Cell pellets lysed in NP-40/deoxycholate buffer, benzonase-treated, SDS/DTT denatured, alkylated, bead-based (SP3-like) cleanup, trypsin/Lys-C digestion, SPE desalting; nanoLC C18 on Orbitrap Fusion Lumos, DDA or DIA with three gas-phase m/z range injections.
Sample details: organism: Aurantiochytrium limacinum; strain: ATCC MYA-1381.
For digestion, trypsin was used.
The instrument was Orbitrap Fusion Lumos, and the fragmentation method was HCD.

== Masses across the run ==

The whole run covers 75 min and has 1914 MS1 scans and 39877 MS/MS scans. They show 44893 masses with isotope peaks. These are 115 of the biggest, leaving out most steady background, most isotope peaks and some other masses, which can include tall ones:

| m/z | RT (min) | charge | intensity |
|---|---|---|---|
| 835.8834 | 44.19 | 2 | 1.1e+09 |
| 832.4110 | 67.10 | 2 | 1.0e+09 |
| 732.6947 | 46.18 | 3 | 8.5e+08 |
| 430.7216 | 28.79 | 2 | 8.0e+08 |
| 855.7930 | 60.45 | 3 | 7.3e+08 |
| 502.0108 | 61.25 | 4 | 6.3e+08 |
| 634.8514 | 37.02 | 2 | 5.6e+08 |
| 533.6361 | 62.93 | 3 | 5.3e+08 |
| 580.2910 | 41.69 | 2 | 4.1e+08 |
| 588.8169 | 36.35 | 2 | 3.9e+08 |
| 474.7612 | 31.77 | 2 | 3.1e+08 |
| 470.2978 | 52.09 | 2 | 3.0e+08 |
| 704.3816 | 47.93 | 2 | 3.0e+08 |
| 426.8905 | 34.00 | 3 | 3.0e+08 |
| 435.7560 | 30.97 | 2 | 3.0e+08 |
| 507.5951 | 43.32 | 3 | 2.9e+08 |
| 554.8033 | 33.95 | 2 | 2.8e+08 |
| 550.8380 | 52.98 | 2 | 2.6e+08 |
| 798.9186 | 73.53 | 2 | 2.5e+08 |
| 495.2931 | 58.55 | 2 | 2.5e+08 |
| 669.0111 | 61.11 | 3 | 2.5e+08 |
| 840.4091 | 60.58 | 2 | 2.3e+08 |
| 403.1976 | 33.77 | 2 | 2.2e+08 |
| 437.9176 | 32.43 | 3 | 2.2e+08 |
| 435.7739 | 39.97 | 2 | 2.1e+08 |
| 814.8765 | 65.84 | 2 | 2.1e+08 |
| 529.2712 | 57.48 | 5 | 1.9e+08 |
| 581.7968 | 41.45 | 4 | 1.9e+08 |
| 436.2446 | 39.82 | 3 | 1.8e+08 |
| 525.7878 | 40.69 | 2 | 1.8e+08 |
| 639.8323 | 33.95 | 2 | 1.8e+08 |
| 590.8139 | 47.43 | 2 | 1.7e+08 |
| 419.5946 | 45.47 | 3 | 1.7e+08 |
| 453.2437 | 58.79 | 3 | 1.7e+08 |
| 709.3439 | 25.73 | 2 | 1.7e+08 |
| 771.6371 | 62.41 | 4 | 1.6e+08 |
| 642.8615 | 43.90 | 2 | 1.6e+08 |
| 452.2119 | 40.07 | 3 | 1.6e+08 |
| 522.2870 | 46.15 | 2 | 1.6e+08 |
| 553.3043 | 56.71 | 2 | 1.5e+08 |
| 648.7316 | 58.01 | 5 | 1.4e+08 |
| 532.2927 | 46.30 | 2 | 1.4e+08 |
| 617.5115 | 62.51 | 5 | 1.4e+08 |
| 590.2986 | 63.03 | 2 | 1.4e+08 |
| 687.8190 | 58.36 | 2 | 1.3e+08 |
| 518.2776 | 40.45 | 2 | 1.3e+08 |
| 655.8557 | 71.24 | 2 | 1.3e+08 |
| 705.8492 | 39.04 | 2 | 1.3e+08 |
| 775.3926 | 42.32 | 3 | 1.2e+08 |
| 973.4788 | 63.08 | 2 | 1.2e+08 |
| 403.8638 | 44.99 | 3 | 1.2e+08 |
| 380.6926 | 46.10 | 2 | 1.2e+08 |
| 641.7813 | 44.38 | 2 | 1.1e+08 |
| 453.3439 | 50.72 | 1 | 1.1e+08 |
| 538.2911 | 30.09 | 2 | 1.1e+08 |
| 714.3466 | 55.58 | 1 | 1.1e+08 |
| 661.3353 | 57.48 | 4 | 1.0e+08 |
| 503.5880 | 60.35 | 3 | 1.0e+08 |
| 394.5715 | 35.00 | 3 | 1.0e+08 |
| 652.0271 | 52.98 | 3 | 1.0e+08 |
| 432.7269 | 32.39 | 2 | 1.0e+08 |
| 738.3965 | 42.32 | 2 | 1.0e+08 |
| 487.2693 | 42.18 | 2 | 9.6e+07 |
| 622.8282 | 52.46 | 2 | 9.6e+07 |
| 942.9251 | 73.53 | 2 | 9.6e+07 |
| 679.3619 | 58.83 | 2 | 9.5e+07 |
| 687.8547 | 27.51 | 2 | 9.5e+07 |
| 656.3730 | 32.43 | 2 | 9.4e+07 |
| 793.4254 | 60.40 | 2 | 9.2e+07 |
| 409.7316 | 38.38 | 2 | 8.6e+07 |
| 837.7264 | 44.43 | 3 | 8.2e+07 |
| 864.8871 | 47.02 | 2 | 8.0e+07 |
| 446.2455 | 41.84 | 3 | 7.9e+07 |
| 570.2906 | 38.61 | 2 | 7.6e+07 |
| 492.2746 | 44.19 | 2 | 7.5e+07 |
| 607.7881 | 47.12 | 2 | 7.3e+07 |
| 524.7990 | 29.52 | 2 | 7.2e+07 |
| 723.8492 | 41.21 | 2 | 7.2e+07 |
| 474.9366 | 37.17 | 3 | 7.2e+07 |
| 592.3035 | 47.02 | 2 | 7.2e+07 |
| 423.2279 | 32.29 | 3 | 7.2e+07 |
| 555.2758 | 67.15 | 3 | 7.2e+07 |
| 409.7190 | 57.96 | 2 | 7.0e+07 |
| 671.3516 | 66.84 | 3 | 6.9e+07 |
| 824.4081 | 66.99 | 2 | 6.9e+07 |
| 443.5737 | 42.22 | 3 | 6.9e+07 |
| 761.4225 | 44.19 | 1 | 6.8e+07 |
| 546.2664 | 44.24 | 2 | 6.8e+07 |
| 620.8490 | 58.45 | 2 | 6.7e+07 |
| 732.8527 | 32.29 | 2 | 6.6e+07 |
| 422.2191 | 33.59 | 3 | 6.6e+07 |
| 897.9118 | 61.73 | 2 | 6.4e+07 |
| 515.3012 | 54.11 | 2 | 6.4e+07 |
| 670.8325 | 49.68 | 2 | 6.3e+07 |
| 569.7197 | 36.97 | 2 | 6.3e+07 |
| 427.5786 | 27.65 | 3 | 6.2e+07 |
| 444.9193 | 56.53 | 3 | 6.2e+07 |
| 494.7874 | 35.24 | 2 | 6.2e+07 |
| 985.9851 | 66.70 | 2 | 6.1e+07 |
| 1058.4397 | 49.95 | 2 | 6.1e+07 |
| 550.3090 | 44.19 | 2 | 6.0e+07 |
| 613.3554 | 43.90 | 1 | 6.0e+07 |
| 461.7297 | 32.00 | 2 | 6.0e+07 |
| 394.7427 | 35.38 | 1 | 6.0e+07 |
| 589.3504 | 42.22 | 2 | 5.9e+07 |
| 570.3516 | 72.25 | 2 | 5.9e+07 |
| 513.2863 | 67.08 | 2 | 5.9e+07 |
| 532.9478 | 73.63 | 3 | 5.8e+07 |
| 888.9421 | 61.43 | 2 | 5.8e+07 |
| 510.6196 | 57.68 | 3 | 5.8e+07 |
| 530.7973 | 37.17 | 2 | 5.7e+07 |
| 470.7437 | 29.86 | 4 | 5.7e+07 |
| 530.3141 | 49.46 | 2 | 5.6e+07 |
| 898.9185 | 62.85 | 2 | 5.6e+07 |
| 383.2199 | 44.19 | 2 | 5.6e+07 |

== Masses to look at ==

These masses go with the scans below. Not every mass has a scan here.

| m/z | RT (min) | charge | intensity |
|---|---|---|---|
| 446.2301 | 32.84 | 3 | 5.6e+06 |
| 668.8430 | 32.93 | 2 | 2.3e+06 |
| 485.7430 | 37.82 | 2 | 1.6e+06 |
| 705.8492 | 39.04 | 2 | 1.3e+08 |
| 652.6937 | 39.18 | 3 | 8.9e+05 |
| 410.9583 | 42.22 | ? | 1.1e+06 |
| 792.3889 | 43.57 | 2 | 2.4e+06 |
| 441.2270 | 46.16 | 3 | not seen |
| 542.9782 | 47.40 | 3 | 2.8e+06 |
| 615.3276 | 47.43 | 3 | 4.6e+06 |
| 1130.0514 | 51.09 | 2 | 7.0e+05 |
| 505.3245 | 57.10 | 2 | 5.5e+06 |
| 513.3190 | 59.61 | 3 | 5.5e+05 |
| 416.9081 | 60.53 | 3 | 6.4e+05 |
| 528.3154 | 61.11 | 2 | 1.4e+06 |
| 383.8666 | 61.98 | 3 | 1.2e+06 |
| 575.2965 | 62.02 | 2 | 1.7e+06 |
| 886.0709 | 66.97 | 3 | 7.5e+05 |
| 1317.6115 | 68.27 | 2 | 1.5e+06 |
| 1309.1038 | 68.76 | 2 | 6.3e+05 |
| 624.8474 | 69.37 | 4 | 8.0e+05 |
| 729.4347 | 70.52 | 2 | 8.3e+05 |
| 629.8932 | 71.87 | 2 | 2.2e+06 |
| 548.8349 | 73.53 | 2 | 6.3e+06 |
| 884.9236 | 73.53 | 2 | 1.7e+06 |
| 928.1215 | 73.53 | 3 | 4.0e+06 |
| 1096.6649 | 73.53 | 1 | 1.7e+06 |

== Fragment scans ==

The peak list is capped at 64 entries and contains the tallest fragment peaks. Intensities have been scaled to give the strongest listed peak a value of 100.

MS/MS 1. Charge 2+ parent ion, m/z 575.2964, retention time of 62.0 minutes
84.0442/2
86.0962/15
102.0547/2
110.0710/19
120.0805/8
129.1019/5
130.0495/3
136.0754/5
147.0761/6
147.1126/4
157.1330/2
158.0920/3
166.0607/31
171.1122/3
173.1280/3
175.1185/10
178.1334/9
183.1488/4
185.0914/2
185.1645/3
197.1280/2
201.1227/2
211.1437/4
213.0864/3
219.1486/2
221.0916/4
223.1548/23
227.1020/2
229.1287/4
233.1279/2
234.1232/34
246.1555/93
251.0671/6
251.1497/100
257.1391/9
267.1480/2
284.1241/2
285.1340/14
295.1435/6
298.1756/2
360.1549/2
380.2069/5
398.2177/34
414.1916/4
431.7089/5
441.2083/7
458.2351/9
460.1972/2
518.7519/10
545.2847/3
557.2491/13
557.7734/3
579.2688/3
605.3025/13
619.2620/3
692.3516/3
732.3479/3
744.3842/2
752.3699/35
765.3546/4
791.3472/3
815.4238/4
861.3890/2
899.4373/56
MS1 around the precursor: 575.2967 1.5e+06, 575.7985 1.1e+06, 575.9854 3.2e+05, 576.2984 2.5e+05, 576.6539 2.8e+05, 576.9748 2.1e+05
Fragment assignments: 86.0962: immonium L/I; 110.0710: immonium H; 120.0805: immonium F; 158.0920: y1-NH3; 175.1185: y1; 185.0914: internal PD-CO; 213.0864: internal PD; 223.1548: a2; 229.1287: y2-NH3; 246.1555: y2; 251.1497: b2; 257.1391: internal HF-CO; 267.1480: internal FF-CO; 284.1241: internal PDA; 285.1340: internal HF; 295.1435: internal FF; 360.1549: internal FPD; 380.2069: b3-H2O; 398.2177: b3; 441.2083: y4-NH3; 458.2351: y4; 518.7519: y8++; 545.2847: b4; 579.2688: internal HFFF; 605.3025: y5; 692.3516: b5; 752.3699: y6; 899.4373: y7
Putative IDs:
1) LHFFFPDAR, 99%

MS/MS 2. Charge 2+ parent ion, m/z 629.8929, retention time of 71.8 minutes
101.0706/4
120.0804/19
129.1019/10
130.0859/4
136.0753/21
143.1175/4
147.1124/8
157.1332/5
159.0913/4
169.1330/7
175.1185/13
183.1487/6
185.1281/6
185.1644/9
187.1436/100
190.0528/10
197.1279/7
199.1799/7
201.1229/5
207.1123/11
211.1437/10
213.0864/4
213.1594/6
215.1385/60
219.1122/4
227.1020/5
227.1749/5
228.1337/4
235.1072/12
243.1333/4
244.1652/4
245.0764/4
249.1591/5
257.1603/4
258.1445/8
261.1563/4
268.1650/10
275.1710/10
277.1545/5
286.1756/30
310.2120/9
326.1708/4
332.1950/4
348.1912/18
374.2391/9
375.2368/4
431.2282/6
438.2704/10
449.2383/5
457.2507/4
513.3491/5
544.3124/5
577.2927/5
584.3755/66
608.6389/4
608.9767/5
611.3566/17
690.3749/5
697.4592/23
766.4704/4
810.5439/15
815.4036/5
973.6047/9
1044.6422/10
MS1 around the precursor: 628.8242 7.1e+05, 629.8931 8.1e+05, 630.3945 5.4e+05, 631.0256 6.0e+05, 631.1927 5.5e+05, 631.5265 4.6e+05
Fragment assignments: 101.0706: immonium Q; 129.1019: y1-H2O; 130.0859: y1-NH3; 136.0753: immonium Y; 147.1124: y1; 157.1332: internal LA-CO; 183.1487: internal IP-CO; 185.1281: internal LA; 185.1644: internal VL-CO; 187.1436: a2; 197.1279: b2-H2O; 199.1799: internal LI-CO; 207.1123: internal AY-CO; 211.1437: internal IP; 213.1594: internal VL; 215.1385: b2; 227.1749: internal LI; 235.1072: internal AY; 249.1591: internal YL-CO; 257.1603: y2-H2O; 258.1445: y2-NH3; 268.1650: b3-H2O; 275.1710: y2; 277.1545: internal YL; 286.1756: b3; 310.2120: internal IPV; 348.1912: internal LAY; 431.2282: b4-H2O; 438.2704: internal PVLQ; 449.2383: b4; 544.3124: b5-H2O; 584.3755: y5; 697.4592: y6; 810.5439: y7; 973.6047: y8; 1044.6422: y9
Putative IDs:
1) TLAYLIPVLQK, 98%

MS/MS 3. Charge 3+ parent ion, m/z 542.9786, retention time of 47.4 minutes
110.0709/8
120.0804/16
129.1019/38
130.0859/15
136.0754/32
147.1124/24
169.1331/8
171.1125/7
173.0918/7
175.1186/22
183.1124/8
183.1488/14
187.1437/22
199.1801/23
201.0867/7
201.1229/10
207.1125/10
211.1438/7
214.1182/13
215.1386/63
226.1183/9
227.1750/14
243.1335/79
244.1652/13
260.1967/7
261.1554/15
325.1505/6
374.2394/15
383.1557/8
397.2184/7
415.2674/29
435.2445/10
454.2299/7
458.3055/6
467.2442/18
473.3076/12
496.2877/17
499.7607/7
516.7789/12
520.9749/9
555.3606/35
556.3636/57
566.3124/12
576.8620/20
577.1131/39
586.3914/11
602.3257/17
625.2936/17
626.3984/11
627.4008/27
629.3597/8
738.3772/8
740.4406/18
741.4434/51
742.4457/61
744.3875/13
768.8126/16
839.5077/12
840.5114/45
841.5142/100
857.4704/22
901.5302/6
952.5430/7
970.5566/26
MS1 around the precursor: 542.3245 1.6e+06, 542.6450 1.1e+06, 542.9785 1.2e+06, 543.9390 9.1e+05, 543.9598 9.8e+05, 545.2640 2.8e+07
Fragment assignments: 129.1019: y1-H2O; 130.0859: y1-NH3; 147.1124: y1; 226.1183: b3-NH3; 261.1554: y2; 374.2394: y3; 397.2184: b5; 473.3076: y4; 496.2877: b6; 586.3914: y5; 901.5302: y8
Putative IDs:
1) KGGPGVTQSDLLVINK isolated at M+1, 85%
2) something else, 15%

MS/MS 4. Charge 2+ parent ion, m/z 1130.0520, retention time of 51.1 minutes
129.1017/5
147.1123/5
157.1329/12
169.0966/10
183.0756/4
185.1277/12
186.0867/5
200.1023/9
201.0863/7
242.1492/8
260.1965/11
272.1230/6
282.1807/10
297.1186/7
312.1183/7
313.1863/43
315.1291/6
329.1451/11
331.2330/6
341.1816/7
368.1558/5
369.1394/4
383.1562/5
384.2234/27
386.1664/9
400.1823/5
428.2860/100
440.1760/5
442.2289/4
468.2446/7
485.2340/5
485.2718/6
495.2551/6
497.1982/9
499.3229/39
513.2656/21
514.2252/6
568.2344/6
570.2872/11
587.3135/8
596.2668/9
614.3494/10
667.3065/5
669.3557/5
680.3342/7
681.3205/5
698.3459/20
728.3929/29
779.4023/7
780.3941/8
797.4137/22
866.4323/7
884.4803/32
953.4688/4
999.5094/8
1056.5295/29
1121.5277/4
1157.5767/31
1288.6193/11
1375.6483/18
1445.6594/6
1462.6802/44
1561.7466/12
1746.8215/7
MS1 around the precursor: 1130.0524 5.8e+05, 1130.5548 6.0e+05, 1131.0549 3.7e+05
Fragment assignments: 129.1017: y1-H2O; 147.1123: y1; 157.1329: a2; 169.0966: internal AP; 183.0756: internal AE-H2O; 185.1277: b2; 186.0867: internal GQ; 200.1023: internal QA; 201.0863: internal AE; 242.1492: internal LQ; 260.1965: y2; 272.1230: internal DGV; 282.1807: internal PAL; 297.1186: internal EGQ-H2O; 313.1863: b3; 315.1291: internal EGQ; 329.1451: internal QAE; 331.2330: y3; 384.2234: b4; 386.1664: internal QAEG; 400.1823: internal VNDA; 428.2860: y4; 442.2289: internal LQAE; 485.2718: a5; 495.2551: b5-H2O; 499.3229: y5; 513.2656: b5; 570.2872: b6; 614.3494: y6; 680.3342: b7-H2O; 681.3205: b7-NH3; 698.3459: b7; 728.3929: y7; 779.4023: b8-H2O; 780.3941: b8-NH3; 797.4137: b8; 866.4323: b9-H2O; 884.4803: y9; 953.4688: b10-H2O; 999.5094: y10; 1056.5295: y11; 1121.5277: precursor-NH3++; 1157.5767: y12; 1288.6193: y13; 1375.6483: y14; 1445.6594: y15-NH3; 1462.6802: y15; 1561.7466: y16; 1746.8215: y18
Putative IDs:
1) ALQAEGQVSSMTGDGVNDAPALK, 99%

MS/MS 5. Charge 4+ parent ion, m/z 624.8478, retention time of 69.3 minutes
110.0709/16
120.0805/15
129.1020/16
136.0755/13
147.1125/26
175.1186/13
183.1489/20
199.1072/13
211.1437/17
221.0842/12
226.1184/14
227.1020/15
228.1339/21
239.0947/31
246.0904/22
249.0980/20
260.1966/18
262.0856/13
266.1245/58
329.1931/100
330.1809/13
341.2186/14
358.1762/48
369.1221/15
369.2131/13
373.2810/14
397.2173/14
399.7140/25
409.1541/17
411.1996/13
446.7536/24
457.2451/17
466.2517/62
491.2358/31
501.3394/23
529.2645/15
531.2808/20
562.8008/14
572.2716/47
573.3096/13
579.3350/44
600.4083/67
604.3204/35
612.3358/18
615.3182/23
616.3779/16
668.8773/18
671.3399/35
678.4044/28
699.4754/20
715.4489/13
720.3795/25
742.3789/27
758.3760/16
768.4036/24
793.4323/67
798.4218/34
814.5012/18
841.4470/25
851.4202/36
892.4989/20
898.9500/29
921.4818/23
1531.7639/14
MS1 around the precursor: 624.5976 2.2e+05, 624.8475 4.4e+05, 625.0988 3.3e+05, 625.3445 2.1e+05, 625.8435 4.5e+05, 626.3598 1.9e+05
Fragment assignments: 110.0709: immonium H; 129.1020: y1-H2O; 147.1125: y1; 249.0980: b2-NH3; 260.1966: y2; 266.1245: b2; 341.2186: internal QIV; 373.2810: y3; 491.2358: b4; 501.3394: y4; 600.4083: y5; 604.3204: b5; 699.4754: y6; 768.4036: b14-NH3++; 814.5012: y7; 898.9500: b16++
Putative IDs:
1) HQPQIVGLSHVLQDEDVVQIIK isolated at M+1, 99%

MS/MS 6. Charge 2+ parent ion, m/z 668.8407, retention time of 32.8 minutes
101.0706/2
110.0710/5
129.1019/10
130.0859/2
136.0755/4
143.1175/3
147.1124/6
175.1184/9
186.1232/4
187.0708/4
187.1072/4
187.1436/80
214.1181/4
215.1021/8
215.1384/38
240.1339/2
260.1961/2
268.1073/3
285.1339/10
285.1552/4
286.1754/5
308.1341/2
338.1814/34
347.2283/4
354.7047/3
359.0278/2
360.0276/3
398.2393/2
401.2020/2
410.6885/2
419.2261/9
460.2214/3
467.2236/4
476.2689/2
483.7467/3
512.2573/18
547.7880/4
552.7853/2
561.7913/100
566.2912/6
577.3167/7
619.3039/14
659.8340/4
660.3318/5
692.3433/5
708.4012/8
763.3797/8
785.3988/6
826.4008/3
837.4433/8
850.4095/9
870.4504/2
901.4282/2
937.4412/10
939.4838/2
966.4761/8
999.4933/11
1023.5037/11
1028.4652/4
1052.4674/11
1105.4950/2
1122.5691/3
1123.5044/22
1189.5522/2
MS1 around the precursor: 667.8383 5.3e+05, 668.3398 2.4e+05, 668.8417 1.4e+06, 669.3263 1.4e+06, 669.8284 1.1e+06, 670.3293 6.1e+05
Fragment assignments: 136.0755: immonium Y; 175.1184: y1; 187.0708: internal GE; 187.1072: a2; 215.1021: b2; 286.1754: a3; 338.1814: y2; 354.7047: y5++; 401.2020: internal EEK(me); 419.2261: y6++; 467.2236: y3; 483.7467: y7++; 512.2573: y8++; 552.7853: y9-H2O++; 561.7913: y9++; 566.2912: y4; 619.3039: y10++; 659.8340: precursor-H2O++; 660.3318: precursor-NH3++; 708.4012: y5; 837.4433: y6; 870.4504: b8; 999.4933: b9; 1023.5037: y8; 1122.5691: y9
Putative IDs:
1) VDVGEEK(me)VEYR, 90%

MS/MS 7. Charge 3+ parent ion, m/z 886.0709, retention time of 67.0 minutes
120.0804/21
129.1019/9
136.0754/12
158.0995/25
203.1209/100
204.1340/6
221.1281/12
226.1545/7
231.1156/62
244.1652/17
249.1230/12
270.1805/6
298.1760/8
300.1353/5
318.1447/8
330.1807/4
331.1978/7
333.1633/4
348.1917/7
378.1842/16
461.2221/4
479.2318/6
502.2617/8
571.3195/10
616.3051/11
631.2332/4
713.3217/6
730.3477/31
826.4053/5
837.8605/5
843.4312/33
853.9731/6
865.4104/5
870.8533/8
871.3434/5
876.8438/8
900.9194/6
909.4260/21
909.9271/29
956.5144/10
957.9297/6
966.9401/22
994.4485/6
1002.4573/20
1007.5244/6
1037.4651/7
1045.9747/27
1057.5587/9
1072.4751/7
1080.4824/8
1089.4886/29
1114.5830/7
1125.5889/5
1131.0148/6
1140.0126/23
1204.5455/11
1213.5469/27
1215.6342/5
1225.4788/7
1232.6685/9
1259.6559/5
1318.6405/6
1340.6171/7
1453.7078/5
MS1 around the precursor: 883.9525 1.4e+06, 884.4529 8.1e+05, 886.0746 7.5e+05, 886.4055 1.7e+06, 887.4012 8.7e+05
Fragment assignments: 120.0804: immonium F; 129.1019: y1-H2O; 136.0754: immonium Y; 203.1209: a2; 221.1281: internal FT-CO; 226.1545: y2-H2O; 231.1156: b2; 244.1652: y2; 249.1230: internal FT; 330.1807: internal VFT-H2O; 331.1978: y3; 348.1917: internal VFT; 378.1842: b3; 461.2221: b4-H2O; 479.2318: b4; 502.2617: y5; 616.3051: y6; 713.3217: y7-NH3; 730.3477: y7; 826.4053: y8-NH3; 843.4312: y8; 956.5144: y9; 957.9297: y19-H2O++; 966.9401: y19++; 1002.4573: y20++; 1037.4651: y21-NH3++; 1045.9747: y21++; 1057.5587: y10; 1080.4824: y22-H2O++; 1089.4886: y22++; 1114.5830: y11; 1131.0148: y23-H2O++; 1140.0126: y23++; 1204.5455: y24-H2O++; 1213.5469: y24++; 1215.6342: y12; 1225.4788: b12; 1318.6405: y13
Putative IDs:
1) MVFTSSADGGSYICTGTLLNNGNSPK and a sodium ion in place of a proton (+21.982 Da), position not fixed by the fragments, 90%

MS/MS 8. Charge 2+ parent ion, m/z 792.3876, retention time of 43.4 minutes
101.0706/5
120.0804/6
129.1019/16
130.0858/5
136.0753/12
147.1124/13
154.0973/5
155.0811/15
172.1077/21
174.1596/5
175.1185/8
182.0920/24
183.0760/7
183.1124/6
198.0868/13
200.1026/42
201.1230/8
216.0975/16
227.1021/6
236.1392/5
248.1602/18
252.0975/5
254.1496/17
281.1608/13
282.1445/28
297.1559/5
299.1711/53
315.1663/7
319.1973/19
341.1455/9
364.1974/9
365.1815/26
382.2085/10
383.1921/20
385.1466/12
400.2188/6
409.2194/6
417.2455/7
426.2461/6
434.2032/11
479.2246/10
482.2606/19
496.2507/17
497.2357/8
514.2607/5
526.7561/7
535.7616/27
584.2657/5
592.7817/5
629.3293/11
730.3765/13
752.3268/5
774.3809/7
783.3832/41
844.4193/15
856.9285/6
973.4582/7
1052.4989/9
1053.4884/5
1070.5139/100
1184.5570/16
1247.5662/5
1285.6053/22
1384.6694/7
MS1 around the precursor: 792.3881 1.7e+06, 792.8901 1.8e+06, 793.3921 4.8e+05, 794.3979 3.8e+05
Fragment assignments: 101.0706: a1; 120.0804: immonium F; 129.1019: y1-H2O; 130.0858: y1-NH3; 136.0753: immonium Y; 147.1124: y1; 172.1077: a2; 182.0920: b2-H2O; 183.0760: b2-NH3; 183.1124: internal VT-H2O; 198.0868: internal TN-H2O; 200.1026: b2; 201.1230: internal VT; 216.0975: internal TN; 227.1021: internal PE; 248.1602: y2; 281.1608: b3-H2O; 282.1445: b3-NH3; 297.1559: internal VTN-H2O; 299.1711: b3; 315.1663: internal VTN; 319.1973: y3; 341.1455: internal NPE; 382.2085: b4-H2O; 383.1921: b4-NH3; 400.2188: b4; 482.2606: y4; 496.2507: b5-H2O; 497.2357: b5-NH3; 514.2607: b5; 526.7561: y9-H2O++; 535.7616: y9++; 584.2657: y10-NH3++; 592.7817: y10++; 629.3293: y5; 730.3765: y6; 752.3268: internal PENTFY; 783.3832: precursor-H2O++; 844.4193: y7; 973.4582: y8; 1052.4989: y9-H2O; 1053.4884: y9-NH3; 1070.5139: y9; 1184.5570: y10; 1247.5662: b11-H2O; 1285.6053: y11; 1384.6694: y12
Putative IDs:
1) QAVTNPENTFYATK, 99%

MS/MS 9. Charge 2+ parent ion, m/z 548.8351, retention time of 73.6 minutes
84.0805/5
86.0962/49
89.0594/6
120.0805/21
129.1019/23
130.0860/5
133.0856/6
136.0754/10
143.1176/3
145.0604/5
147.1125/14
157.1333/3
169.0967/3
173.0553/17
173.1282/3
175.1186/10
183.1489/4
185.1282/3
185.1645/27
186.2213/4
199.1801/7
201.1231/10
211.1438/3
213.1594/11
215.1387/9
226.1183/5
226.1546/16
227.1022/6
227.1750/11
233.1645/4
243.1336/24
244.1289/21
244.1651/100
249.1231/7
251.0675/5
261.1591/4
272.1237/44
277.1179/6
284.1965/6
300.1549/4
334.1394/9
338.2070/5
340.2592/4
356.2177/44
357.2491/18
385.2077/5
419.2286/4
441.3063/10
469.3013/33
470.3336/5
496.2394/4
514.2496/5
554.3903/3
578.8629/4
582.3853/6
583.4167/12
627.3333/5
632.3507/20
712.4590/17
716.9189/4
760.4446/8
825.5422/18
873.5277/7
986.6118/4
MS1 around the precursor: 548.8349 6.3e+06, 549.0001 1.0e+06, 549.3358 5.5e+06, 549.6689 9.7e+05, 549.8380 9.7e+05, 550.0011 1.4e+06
Fragment assignments: 84.0805: immonium K-NH3; 86.0962: immonium L/I; 129.1019: y1-H2O; 130.0860: y1-NH3; 145.0604: a2; 147.1125: y1; 173.0553: b2; 183.1489: internal IP-CO; 185.1645: internal VL-CO; 199.1801: internal II-CO; 211.1438: internal IP; 213.1594: internal VL; 215.1387: internal LE-CO; 226.1546: y2-H2O; 227.1750: internal II; 243.1336: internal LE; 244.1289: a3; 244.1651: y2; 272.1237: b3; 338.2070: internal LEI-H2O; 340.2592: internal III; 356.2177: internal LEI; 357.2491: y3; 385.2077: b4; 469.3013: internal LEII; 470.3336: y4; 496.2394: b5-H2O; 514.2496: b5; 583.4167: y5; 627.3333: b6; 712.4590: y6; 825.5422: y7
Putative IDs:
1) DGVLEIIIPK, 99%

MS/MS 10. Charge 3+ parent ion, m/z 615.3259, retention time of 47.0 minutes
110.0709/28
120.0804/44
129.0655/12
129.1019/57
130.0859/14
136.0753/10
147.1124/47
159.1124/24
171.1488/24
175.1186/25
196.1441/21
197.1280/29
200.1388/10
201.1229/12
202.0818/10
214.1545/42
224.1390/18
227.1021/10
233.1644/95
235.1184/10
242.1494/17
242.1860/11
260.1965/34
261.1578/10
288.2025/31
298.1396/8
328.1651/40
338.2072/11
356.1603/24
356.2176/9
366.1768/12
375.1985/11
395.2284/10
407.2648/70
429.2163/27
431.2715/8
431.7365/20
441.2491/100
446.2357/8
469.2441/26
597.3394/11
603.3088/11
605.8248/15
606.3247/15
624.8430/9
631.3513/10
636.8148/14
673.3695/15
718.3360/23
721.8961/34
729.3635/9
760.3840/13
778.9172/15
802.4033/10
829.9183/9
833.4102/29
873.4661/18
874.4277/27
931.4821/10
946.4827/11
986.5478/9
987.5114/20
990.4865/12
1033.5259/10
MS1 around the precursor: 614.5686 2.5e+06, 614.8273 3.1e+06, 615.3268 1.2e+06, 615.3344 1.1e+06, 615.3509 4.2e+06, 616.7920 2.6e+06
Fragment assignments: 110.0709: immonium H; 120.0804: immonium F; 175.1186: y1; 200.1388: b2; 288.2025: y2; 429.2163: b8++; 729.3635: b7; 760.3840: y6; 873.4661: y7; 986.5478: y8
Putative IDs:
1) KAFSASHQIIIDEDLR isolated at M+1, 80%
2) something else, 20%

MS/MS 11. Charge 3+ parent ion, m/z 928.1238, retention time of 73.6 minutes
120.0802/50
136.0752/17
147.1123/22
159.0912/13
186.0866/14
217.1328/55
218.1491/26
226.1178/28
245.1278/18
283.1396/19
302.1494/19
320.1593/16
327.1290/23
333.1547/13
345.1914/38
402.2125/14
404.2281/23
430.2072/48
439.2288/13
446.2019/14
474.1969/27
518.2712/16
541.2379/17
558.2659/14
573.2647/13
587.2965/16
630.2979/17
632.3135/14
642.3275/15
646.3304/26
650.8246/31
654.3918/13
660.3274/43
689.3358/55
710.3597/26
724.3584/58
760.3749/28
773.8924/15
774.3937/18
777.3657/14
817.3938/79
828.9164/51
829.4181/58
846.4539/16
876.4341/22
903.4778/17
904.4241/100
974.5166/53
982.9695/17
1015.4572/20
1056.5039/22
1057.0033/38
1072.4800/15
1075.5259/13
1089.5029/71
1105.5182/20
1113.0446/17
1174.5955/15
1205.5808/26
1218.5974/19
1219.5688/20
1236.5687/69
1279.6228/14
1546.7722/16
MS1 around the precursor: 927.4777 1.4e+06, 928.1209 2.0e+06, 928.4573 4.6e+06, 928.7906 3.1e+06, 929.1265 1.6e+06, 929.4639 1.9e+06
Fragment assignments: 120.0802: immonium F; 147.1123: y1; 159.0912: immonium W; 186.0866: internal GQ; 217.1328: internal PF-CO; 218.1491: y2; 226.1178: b3; 245.1278: internal PF; 302.1494: internal GPF; 327.1290: internal PDN; 333.1547: internal FGQ; 402.2125: a5; 404.2281: y3; 430.2072: b5; 474.1969: internal PDNF; 518.2712: y4; 541.2379: b6-NH3; 558.2659: b6; 573.2647: internal PDNFV; 632.3135: y5; 650.8246: b12++; 689.3358: y6; 724.3584: b13++; 760.3749: y7; 773.8924: b14++; 774.3937: b14++ iso1; 817.3938: y8; 904.4241: y9; 974.5166: b9; 982.9695: y18++; 1015.4572: y10-NH3; 1056.5039: y19++; 1057.0033: y19++ iso1; 1072.4800: y11-NH3; 1089.5029: y11; 1113.0446: y20++; 1205.5808: y22++; 1236.5687: y12; 1546.7722: b14
Putative IDs:
1) AGPFGQIFRPDNFVFGQSGAGNNWAK, 99%

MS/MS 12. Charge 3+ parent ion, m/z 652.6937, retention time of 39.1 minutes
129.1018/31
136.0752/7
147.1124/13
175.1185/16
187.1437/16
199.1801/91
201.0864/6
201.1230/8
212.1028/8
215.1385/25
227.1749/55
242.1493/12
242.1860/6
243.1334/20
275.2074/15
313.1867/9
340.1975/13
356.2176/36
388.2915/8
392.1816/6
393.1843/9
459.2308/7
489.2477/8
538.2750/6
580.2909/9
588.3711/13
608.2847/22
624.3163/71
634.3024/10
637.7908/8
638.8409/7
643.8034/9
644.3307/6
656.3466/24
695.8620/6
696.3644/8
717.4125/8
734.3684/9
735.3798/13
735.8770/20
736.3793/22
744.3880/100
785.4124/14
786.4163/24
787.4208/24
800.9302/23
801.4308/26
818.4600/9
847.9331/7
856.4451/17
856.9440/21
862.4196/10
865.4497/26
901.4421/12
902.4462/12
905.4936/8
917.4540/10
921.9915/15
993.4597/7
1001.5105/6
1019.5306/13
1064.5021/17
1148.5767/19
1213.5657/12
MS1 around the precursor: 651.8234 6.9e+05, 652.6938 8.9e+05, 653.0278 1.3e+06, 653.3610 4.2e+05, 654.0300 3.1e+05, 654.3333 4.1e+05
Fragment assignments: none made
Putative IDs: none found

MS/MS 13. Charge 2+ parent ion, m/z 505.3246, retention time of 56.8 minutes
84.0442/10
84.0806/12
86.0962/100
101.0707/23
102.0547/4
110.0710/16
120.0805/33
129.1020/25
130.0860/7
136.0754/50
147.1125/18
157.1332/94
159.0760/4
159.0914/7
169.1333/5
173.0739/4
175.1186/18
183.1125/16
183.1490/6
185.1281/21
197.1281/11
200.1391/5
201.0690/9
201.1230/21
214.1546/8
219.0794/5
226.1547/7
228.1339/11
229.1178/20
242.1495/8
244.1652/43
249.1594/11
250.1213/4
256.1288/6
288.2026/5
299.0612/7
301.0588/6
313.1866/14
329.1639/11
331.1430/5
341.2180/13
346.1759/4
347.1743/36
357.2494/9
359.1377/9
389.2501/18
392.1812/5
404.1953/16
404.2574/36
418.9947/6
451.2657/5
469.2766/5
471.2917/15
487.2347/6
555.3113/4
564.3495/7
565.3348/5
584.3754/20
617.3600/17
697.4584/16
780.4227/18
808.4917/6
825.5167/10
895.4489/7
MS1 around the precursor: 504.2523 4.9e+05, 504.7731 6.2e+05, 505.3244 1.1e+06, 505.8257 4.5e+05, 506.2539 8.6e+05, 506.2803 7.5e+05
Fragment assignments: 84.0442: immonium Q-NH3; 84.0806: immonium K-NH3; 86.0962: immonium L/I; 101.0707: immonium Q; 129.1020: y1-H2O; 130.0860: y1-NH3; 147.1125: y1; 157.1332: a2; 185.1281: b2; 226.1547: y2-H2O; 244.1652: y2; 313.1866: b3; 341.2180: internal IIN; 357.2494: y3; 469.2766: internal QIIN; 471.2917: y4; 584.3754: y5; 697.4584: y6; 808.4917: y7-NH3; 825.5167: y7
Putative IDs:
1) AIQIINLPK, 99%

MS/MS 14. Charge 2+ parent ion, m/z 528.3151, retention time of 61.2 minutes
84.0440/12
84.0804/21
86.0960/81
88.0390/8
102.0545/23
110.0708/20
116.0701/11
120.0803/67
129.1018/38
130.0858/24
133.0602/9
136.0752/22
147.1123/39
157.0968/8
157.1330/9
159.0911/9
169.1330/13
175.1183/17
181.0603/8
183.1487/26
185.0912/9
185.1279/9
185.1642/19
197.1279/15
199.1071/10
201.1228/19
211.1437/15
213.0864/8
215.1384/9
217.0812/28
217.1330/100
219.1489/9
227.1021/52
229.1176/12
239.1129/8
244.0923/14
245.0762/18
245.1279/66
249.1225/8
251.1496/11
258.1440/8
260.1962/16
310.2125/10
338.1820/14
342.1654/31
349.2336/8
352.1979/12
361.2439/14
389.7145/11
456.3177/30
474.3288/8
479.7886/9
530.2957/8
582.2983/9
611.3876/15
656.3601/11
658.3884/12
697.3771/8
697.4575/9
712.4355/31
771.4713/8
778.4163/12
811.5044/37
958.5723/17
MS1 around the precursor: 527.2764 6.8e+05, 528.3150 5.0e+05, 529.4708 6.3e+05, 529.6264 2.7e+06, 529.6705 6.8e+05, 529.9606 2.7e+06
Fragment assignments: 84.0804: immonium K-NH3; 86.0960: immonium L/I; 110.0708: immonium H; 120.0803: immonium F; 129.1018: y1-H2O; 130.0858: y1-NH3; 147.1123: y1; 197.1279: internal LT-H2O; 201.1228: internal VT; 215.1384: internal LT; 217.1330: a2; 239.1129: internal TH; 245.1279: b2; 251.1496: internal HL; 260.1962: y2; 338.1820: internal VTH; 352.1979: internal THL; 361.2439: y3; 389.7145: b7-H2O++; 456.3177: y4-H2O; 474.3288: y4; 479.7886: y8++; 582.2983: b5; 611.3876: y5; 712.4355: y6; 778.4163: b7-H2O; 811.5044: y7; 958.5723: y8
Putative IDs:
1) PFVTHLTLK, 99%

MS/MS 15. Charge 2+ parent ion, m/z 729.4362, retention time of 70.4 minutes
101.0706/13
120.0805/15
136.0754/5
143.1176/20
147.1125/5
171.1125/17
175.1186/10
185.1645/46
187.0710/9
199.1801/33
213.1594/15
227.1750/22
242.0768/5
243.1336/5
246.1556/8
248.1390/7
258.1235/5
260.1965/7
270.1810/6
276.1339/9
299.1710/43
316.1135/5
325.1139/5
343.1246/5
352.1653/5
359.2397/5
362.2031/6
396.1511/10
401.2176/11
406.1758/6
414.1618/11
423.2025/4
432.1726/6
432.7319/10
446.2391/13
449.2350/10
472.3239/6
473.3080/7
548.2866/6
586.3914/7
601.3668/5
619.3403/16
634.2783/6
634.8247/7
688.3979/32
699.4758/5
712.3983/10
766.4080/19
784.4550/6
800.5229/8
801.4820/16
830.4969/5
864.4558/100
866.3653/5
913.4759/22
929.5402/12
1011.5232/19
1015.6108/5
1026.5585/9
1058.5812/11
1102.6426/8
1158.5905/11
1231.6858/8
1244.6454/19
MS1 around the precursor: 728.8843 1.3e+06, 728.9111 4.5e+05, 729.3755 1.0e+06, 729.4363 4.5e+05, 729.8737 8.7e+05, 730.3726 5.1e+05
Fragment assignments: 101.0706: immonium Q; 147.1125: y1; 199.1801: a2; 227.1750: b2; 260.1965: y2; 473.3080: y4; 586.3914: y5; 699.4758: y6; 800.5229: y7; 1015.6108: y9; 1102.6426: y10; 1231.6858: y11
Putative IDs:
1) ILESSQTLLNVLK, 90%

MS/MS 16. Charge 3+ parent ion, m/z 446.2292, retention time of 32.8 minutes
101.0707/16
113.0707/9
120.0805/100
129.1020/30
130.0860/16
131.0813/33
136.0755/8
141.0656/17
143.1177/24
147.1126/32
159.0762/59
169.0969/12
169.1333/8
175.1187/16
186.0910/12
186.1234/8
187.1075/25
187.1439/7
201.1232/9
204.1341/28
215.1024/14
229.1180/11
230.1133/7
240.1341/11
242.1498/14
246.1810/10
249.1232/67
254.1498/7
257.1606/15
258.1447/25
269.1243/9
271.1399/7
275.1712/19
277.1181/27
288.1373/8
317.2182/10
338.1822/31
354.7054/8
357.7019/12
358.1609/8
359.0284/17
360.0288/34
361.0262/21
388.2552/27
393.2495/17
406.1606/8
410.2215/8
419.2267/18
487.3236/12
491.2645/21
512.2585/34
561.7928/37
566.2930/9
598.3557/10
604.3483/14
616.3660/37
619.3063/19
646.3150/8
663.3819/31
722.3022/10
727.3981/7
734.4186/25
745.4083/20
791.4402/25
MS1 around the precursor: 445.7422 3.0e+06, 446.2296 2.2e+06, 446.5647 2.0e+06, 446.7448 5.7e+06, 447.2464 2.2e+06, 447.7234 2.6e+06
The same neutral mass as scan 6, at another charge and at about the same time. The peaks in common include that scan's y1, y2, y4, y5++, y6++, y8++, y9++ and y10++.
Fragment assignments: 136.0755: immonium Y; 175.1187: y1; 187.1075: a2; 215.1024: b2; 338.1822: y2; 354.7054: y5++; 410.2215: y6-H2O++; 419.2267: y6++; 512.2585: y8++; 561.7928: y9++; 566.2930: y4; 619.3063: y10++
Putative IDs:
1) VDVGEEK(me)VEYR, 70%
2) VDVGEE(me)KVEYR, 15%
3) something else, 15%
These differ only in where the modification sits.

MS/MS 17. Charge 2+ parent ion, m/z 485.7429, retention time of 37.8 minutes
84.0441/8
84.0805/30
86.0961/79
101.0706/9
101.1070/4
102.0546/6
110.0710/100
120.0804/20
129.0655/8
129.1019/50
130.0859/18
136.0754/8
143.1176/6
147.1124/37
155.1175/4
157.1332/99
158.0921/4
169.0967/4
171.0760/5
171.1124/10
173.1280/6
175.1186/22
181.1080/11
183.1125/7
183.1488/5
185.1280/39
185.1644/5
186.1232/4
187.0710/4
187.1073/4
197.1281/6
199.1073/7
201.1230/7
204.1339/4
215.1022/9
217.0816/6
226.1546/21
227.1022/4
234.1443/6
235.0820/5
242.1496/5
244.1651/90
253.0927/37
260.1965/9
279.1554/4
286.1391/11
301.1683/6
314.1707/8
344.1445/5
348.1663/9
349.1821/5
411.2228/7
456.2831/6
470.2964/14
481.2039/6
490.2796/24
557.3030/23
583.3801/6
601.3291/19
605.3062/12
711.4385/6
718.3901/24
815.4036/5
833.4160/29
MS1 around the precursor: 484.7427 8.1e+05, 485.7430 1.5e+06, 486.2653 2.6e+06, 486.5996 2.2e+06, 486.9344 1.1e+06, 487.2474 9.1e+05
Fragment assignments: 86.0961: immonium L/I; 110.0710: immonium H; 158.0921: y1-NH3; 175.1186: y1; 235.0820: b2-H2O; 253.0927: b2; 344.1445: internal DLD; 348.1663: b3-H2O; 481.2039: b4; 490.2796: y4; 605.3062: y5; 718.3901: y6; 815.4036: y7-H2O; 833.4160: y7
Putative IDs:
1) HDLDLVCR, 98%

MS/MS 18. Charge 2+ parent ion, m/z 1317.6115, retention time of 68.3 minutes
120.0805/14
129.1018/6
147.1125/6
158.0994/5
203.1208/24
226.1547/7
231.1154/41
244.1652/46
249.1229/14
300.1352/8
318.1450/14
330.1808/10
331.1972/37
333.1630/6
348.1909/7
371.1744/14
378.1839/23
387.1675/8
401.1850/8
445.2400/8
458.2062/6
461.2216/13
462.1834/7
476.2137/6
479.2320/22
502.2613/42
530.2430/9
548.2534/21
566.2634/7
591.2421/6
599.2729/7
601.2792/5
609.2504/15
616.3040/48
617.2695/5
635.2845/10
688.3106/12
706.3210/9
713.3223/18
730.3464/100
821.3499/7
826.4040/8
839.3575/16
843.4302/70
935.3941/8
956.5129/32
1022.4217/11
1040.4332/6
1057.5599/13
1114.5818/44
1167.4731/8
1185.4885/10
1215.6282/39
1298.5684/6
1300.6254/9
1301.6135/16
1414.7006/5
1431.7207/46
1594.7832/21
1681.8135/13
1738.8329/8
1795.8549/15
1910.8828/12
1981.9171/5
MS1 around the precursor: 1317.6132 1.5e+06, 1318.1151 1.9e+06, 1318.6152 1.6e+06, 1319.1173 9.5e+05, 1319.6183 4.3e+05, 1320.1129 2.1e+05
Relative to scan 7, the neutral mass is about 21.98 Da lighter. Recurring here: scan 7's y5, y6, y7, y8, y9, y10, y11 and y12.
Fragment assignments: 120.0805: immonium F; 129.1018: y1-H2O; 147.1125: y1; 203.1208: a2; 226.1547: y2-H2O; 231.1154: b2; 244.1652: y2; 249.1229: internal FT; 300.1352: internal ICT-H2O; 318.1450: internal ICT; 330.1808: internal VFT-H2O; 331.1972: y3; 348.1909: internal VFT; 378.1839: b3; 445.2400: y4; 461.2216: b4-H2O; 479.2320: b4; 502.2613: y5; 548.2534: b5-H2O; 566.2634: b5; 599.2729: y6-NH3; 616.3040: y6; 635.2845: b6-H2O; 706.3210: b7-H2O; 713.3223: y7-NH3; 730.3464: y7; 821.3499: b8-H2O; 826.4040: y8-NH3; 839.3575: b8; 843.4302: y8; 935.3941: b10-H2O; 956.5129: y9; 1022.4217: b11-H2O; 1040.4332: b11; 1057.5599: y10; 1114.5818: y11; 1185.4885: b12-H2O; 1215.6282: y12; 1298.5684: b13-H2O; 1300.6254: y13-H2O; 1301.6135: y13-NH3; 1414.7006: y14-NH3; 1431.7207: y14; 1594.7832: y15; 1681.8135: y16; 1738.8329: y17; 1795.8549: y18; 1910.8828: y19; 1981.9171: y20
Putative IDs:
1) MVFTSSADGGSYICTGTLLNNGNSPK, 99%

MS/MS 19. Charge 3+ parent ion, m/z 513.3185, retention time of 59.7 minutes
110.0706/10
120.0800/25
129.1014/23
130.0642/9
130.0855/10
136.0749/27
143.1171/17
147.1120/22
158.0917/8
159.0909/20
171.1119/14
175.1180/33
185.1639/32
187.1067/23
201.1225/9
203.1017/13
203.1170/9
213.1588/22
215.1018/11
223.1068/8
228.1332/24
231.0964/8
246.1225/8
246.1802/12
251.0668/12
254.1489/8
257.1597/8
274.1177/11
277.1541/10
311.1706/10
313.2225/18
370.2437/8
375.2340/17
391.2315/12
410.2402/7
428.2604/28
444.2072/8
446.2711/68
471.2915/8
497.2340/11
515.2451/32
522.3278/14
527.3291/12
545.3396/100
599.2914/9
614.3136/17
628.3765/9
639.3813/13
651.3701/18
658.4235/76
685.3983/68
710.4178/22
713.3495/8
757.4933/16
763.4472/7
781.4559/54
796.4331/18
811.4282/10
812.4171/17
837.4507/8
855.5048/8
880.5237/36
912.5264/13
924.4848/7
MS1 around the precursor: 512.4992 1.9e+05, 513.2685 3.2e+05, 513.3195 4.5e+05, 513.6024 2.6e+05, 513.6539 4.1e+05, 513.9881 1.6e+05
Fragment assignments: 143.1171: internal GL-CO; 158.0917: y1-NH3; 171.1119: internal GL; 175.1180: y1; 185.1639: internal VI-CO; 201.1225: internal TV; 213.1588: internal VI; 254.1489: b3-NH3; 257.1597: y2-NH3; 370.2437: y7-H2O++; 375.2340: y3; 391.2315: b9++; 428.2604: y4-H2O; 446.2711: y4; 527.3291: y5-H2O; 545.3396: y5; 639.3813: b7; 658.4235: y6; 710.4178: b8; 757.4933: y7; 763.4472: b9-H2O; 781.4559: b9; 880.5237: b10
Putative IDs:
1) K(me)AGLAPSAAVIVATVR, 75%
2) something else, 25%

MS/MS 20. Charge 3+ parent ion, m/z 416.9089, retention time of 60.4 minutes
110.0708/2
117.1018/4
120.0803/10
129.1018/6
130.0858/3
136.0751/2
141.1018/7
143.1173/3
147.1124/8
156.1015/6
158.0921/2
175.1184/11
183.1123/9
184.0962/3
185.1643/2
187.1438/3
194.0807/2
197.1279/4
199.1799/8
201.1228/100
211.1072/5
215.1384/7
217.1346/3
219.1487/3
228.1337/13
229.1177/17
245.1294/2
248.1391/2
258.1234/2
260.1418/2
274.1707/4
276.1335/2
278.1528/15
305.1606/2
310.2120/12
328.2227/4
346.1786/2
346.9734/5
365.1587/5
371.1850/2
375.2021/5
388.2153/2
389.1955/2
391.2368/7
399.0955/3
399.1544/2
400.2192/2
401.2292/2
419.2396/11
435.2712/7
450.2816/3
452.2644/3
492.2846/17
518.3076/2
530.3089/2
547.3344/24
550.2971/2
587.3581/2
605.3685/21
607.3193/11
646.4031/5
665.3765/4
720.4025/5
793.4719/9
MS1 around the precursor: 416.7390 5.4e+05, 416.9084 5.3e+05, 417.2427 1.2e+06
Fragment assignments: 120.0803: immonium F; 129.1018: y1-H2O; 130.0858: y1-NH3; 147.1124: y1; 197.1279: internal VP; 201.1228: a2; 211.1072: b2-H2O; 217.1346: internal PF-CO; 228.1337: internal VQ; 229.1177: b2; 245.1294: internal PF; 248.1391: internal QF-CO; 274.1707: y4++; 276.1335: internal QF; 375.2021: internal VQF; 401.2292: internal PFR; 450.2816: y3; 530.3089: y4-NH3; 547.3344: y4; 646.4031: y5; 793.4719: y6
Putative IDs:
1) DIVQFVPFRK, 99%

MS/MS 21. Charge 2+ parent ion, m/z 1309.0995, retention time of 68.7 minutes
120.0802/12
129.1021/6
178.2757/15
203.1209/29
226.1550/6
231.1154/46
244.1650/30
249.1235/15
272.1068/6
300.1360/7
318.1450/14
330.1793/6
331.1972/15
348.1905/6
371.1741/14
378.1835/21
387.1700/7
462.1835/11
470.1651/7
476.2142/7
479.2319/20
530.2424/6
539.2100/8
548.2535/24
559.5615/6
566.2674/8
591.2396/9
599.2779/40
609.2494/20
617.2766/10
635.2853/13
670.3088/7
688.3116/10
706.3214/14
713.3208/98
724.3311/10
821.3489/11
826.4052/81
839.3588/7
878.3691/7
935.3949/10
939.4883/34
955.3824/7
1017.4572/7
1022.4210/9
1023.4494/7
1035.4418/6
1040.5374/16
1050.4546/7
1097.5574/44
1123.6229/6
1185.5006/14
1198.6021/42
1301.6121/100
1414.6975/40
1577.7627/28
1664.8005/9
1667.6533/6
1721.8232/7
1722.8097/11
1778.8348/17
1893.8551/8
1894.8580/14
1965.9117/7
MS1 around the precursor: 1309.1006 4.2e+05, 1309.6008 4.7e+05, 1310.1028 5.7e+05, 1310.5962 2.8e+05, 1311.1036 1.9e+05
Fragment assignments: 120.0802: immonium F; 129.1021: y1-H2O; 203.1209: a2; 226.1550: y2-H2O; 231.1154: b2; 244.1650: y2; 249.1235: internal FT; 300.1360: internal ICT-H2O; 318.1450: internal ICT; 330.1793: internal VFT-H2O; 331.1972: y3; 348.1905: internal VFT; 378.1835: b3; 479.2319: b4; 548.2535: b5-H2O; 566.2674: b5; 599.2779: y6; 635.2853: b6-H2O; 706.3214: b7-H2O; 713.3208: y7; 724.3311: b7; 821.3489: b8-H2O; 826.4052: y8; 839.3588: b8; 878.3691: b9-H2O; 935.3949: b10-H2O; 939.4883: y9; 1017.4572: y21-H2O++; 1022.4210: b11-H2O; 1040.5374: y10; 1097.5574: y11; 1198.6021: y12; 1301.6121: y13; 1414.6975: y14; 1577.7627: y15; 1664.8005: y16; 1721.8232: y17; 1778.8348: y18; 1893.8551: y19; 1894.8580: y19 iso1
Putative IDs:
1) MVFTSSADGGSYICTGTLLNN(-nh3)GNSPK, 35%
2) MVFTSSADGGSYICTGTLLNNGN(-nh3)SPK, 35%
3) something else, 30%
These differ only in where the modification sits.

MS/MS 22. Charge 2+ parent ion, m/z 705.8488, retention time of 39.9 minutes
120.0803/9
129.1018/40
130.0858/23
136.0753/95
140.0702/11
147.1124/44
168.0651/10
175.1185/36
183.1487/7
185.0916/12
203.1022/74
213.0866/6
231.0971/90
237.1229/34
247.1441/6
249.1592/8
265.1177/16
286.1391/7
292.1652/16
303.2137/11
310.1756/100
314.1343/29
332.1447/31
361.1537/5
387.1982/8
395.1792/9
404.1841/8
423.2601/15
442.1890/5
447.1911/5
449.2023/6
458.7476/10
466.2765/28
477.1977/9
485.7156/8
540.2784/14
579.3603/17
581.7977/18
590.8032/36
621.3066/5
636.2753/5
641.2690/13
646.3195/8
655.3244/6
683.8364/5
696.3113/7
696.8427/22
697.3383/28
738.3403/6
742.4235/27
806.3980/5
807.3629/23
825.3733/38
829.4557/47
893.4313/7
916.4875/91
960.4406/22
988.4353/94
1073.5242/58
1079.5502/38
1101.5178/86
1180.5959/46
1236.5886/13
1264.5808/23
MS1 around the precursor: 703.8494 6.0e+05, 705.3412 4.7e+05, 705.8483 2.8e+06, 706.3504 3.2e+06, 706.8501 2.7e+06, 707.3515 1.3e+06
Fragment assignments: none made
Putative IDs: unidentified

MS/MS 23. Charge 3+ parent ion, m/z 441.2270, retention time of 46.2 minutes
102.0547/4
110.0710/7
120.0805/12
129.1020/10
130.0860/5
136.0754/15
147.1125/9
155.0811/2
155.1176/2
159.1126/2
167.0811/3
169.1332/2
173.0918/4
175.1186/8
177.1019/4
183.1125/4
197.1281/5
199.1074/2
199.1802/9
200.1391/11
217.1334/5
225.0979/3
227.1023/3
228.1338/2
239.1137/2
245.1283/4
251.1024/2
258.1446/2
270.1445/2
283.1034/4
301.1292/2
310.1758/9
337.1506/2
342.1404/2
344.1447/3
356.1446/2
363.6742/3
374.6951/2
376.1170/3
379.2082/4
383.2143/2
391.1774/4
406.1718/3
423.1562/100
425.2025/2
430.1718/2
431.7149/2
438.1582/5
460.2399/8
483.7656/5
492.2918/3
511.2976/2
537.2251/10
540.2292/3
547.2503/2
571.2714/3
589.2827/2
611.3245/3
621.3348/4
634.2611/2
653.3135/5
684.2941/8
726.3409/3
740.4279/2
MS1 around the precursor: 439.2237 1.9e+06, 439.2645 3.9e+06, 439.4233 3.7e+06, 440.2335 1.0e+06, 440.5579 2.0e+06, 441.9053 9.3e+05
Fragment assignments: 102.0547: immonium E; 110.0710: immonium H; 120.0805: immonium F; 129.1020: y1-H2O; 130.0860: y1-NH3; 136.0754: immonium Y; 147.1125: y1; 173.0918: y3-H2O++; 199.1802: a2; 258.1446: y2-H2O; 363.6742: y6++; 430.1718: internal YHE; 460.2399: y4; 547.2503: y9++; 571.2714: y5-H2O; 589.2827: y5; 726.3409: y6
Putative IDs:
1) LLGFYHEPSEK isolated at M+2, 85%
2) something else, 15%

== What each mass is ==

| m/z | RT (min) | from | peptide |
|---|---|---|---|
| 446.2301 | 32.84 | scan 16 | VDVGEEK(me)VEYR (site uncertain) |
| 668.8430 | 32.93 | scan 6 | VDVGEEK(me)VEYR |
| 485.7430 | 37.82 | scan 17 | HDLDLVCR |
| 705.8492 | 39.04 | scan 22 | unassigned |
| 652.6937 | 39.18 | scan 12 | unassigned |
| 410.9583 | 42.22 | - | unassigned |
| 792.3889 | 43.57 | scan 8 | QAVTNPENTFYATK |
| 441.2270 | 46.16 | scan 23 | LLGFYHEPSEK isolated at M+2 |
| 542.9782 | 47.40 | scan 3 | KGGPGVTQSDLLVINK isolated at M+1 |
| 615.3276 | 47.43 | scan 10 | KAFSASHQIIIDEDLR isolated at M+1 (uncertain) |
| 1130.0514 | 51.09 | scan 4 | ALQAEGQVSSMTGDGVNDAPALK |
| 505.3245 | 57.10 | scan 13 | AIQIINLPK |
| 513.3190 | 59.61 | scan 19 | K(me)AGLAPSAAVIVATVR (uncertain) |
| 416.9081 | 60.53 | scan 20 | DIVQFVPFRK |
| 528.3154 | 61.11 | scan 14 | PFVTHLTLK |
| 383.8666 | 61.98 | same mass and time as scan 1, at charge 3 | LHFFFPDAR |
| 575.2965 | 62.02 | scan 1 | LHFFFPDAR |
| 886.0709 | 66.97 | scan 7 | MVFTSSADGGSYICTGTLLNNGNSPK, carrying a sodium ion in place of a proton (+21.982 Da) at an undetermined site |
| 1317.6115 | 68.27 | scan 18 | MVFTSSADGGSYICTGTLLNNGNSPK |
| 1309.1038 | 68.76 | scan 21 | MVFTSSADGGSYICTGTLLNN(-nh3)GNSPK (only a guess) |
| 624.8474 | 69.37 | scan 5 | HQPQIVGLSHVLQDEDVVQIIK isolated at M+1 |
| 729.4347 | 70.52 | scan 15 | ILESSQTLLNVLK |
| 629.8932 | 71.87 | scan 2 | TLAYLIPVLQK |
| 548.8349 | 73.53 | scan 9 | DGVLEIIIPK |
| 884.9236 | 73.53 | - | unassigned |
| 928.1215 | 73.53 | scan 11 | AGPFGQIFRPDNFVFGQSGAGNNWAK |
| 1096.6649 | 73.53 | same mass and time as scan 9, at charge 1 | DGVLEIIIPK |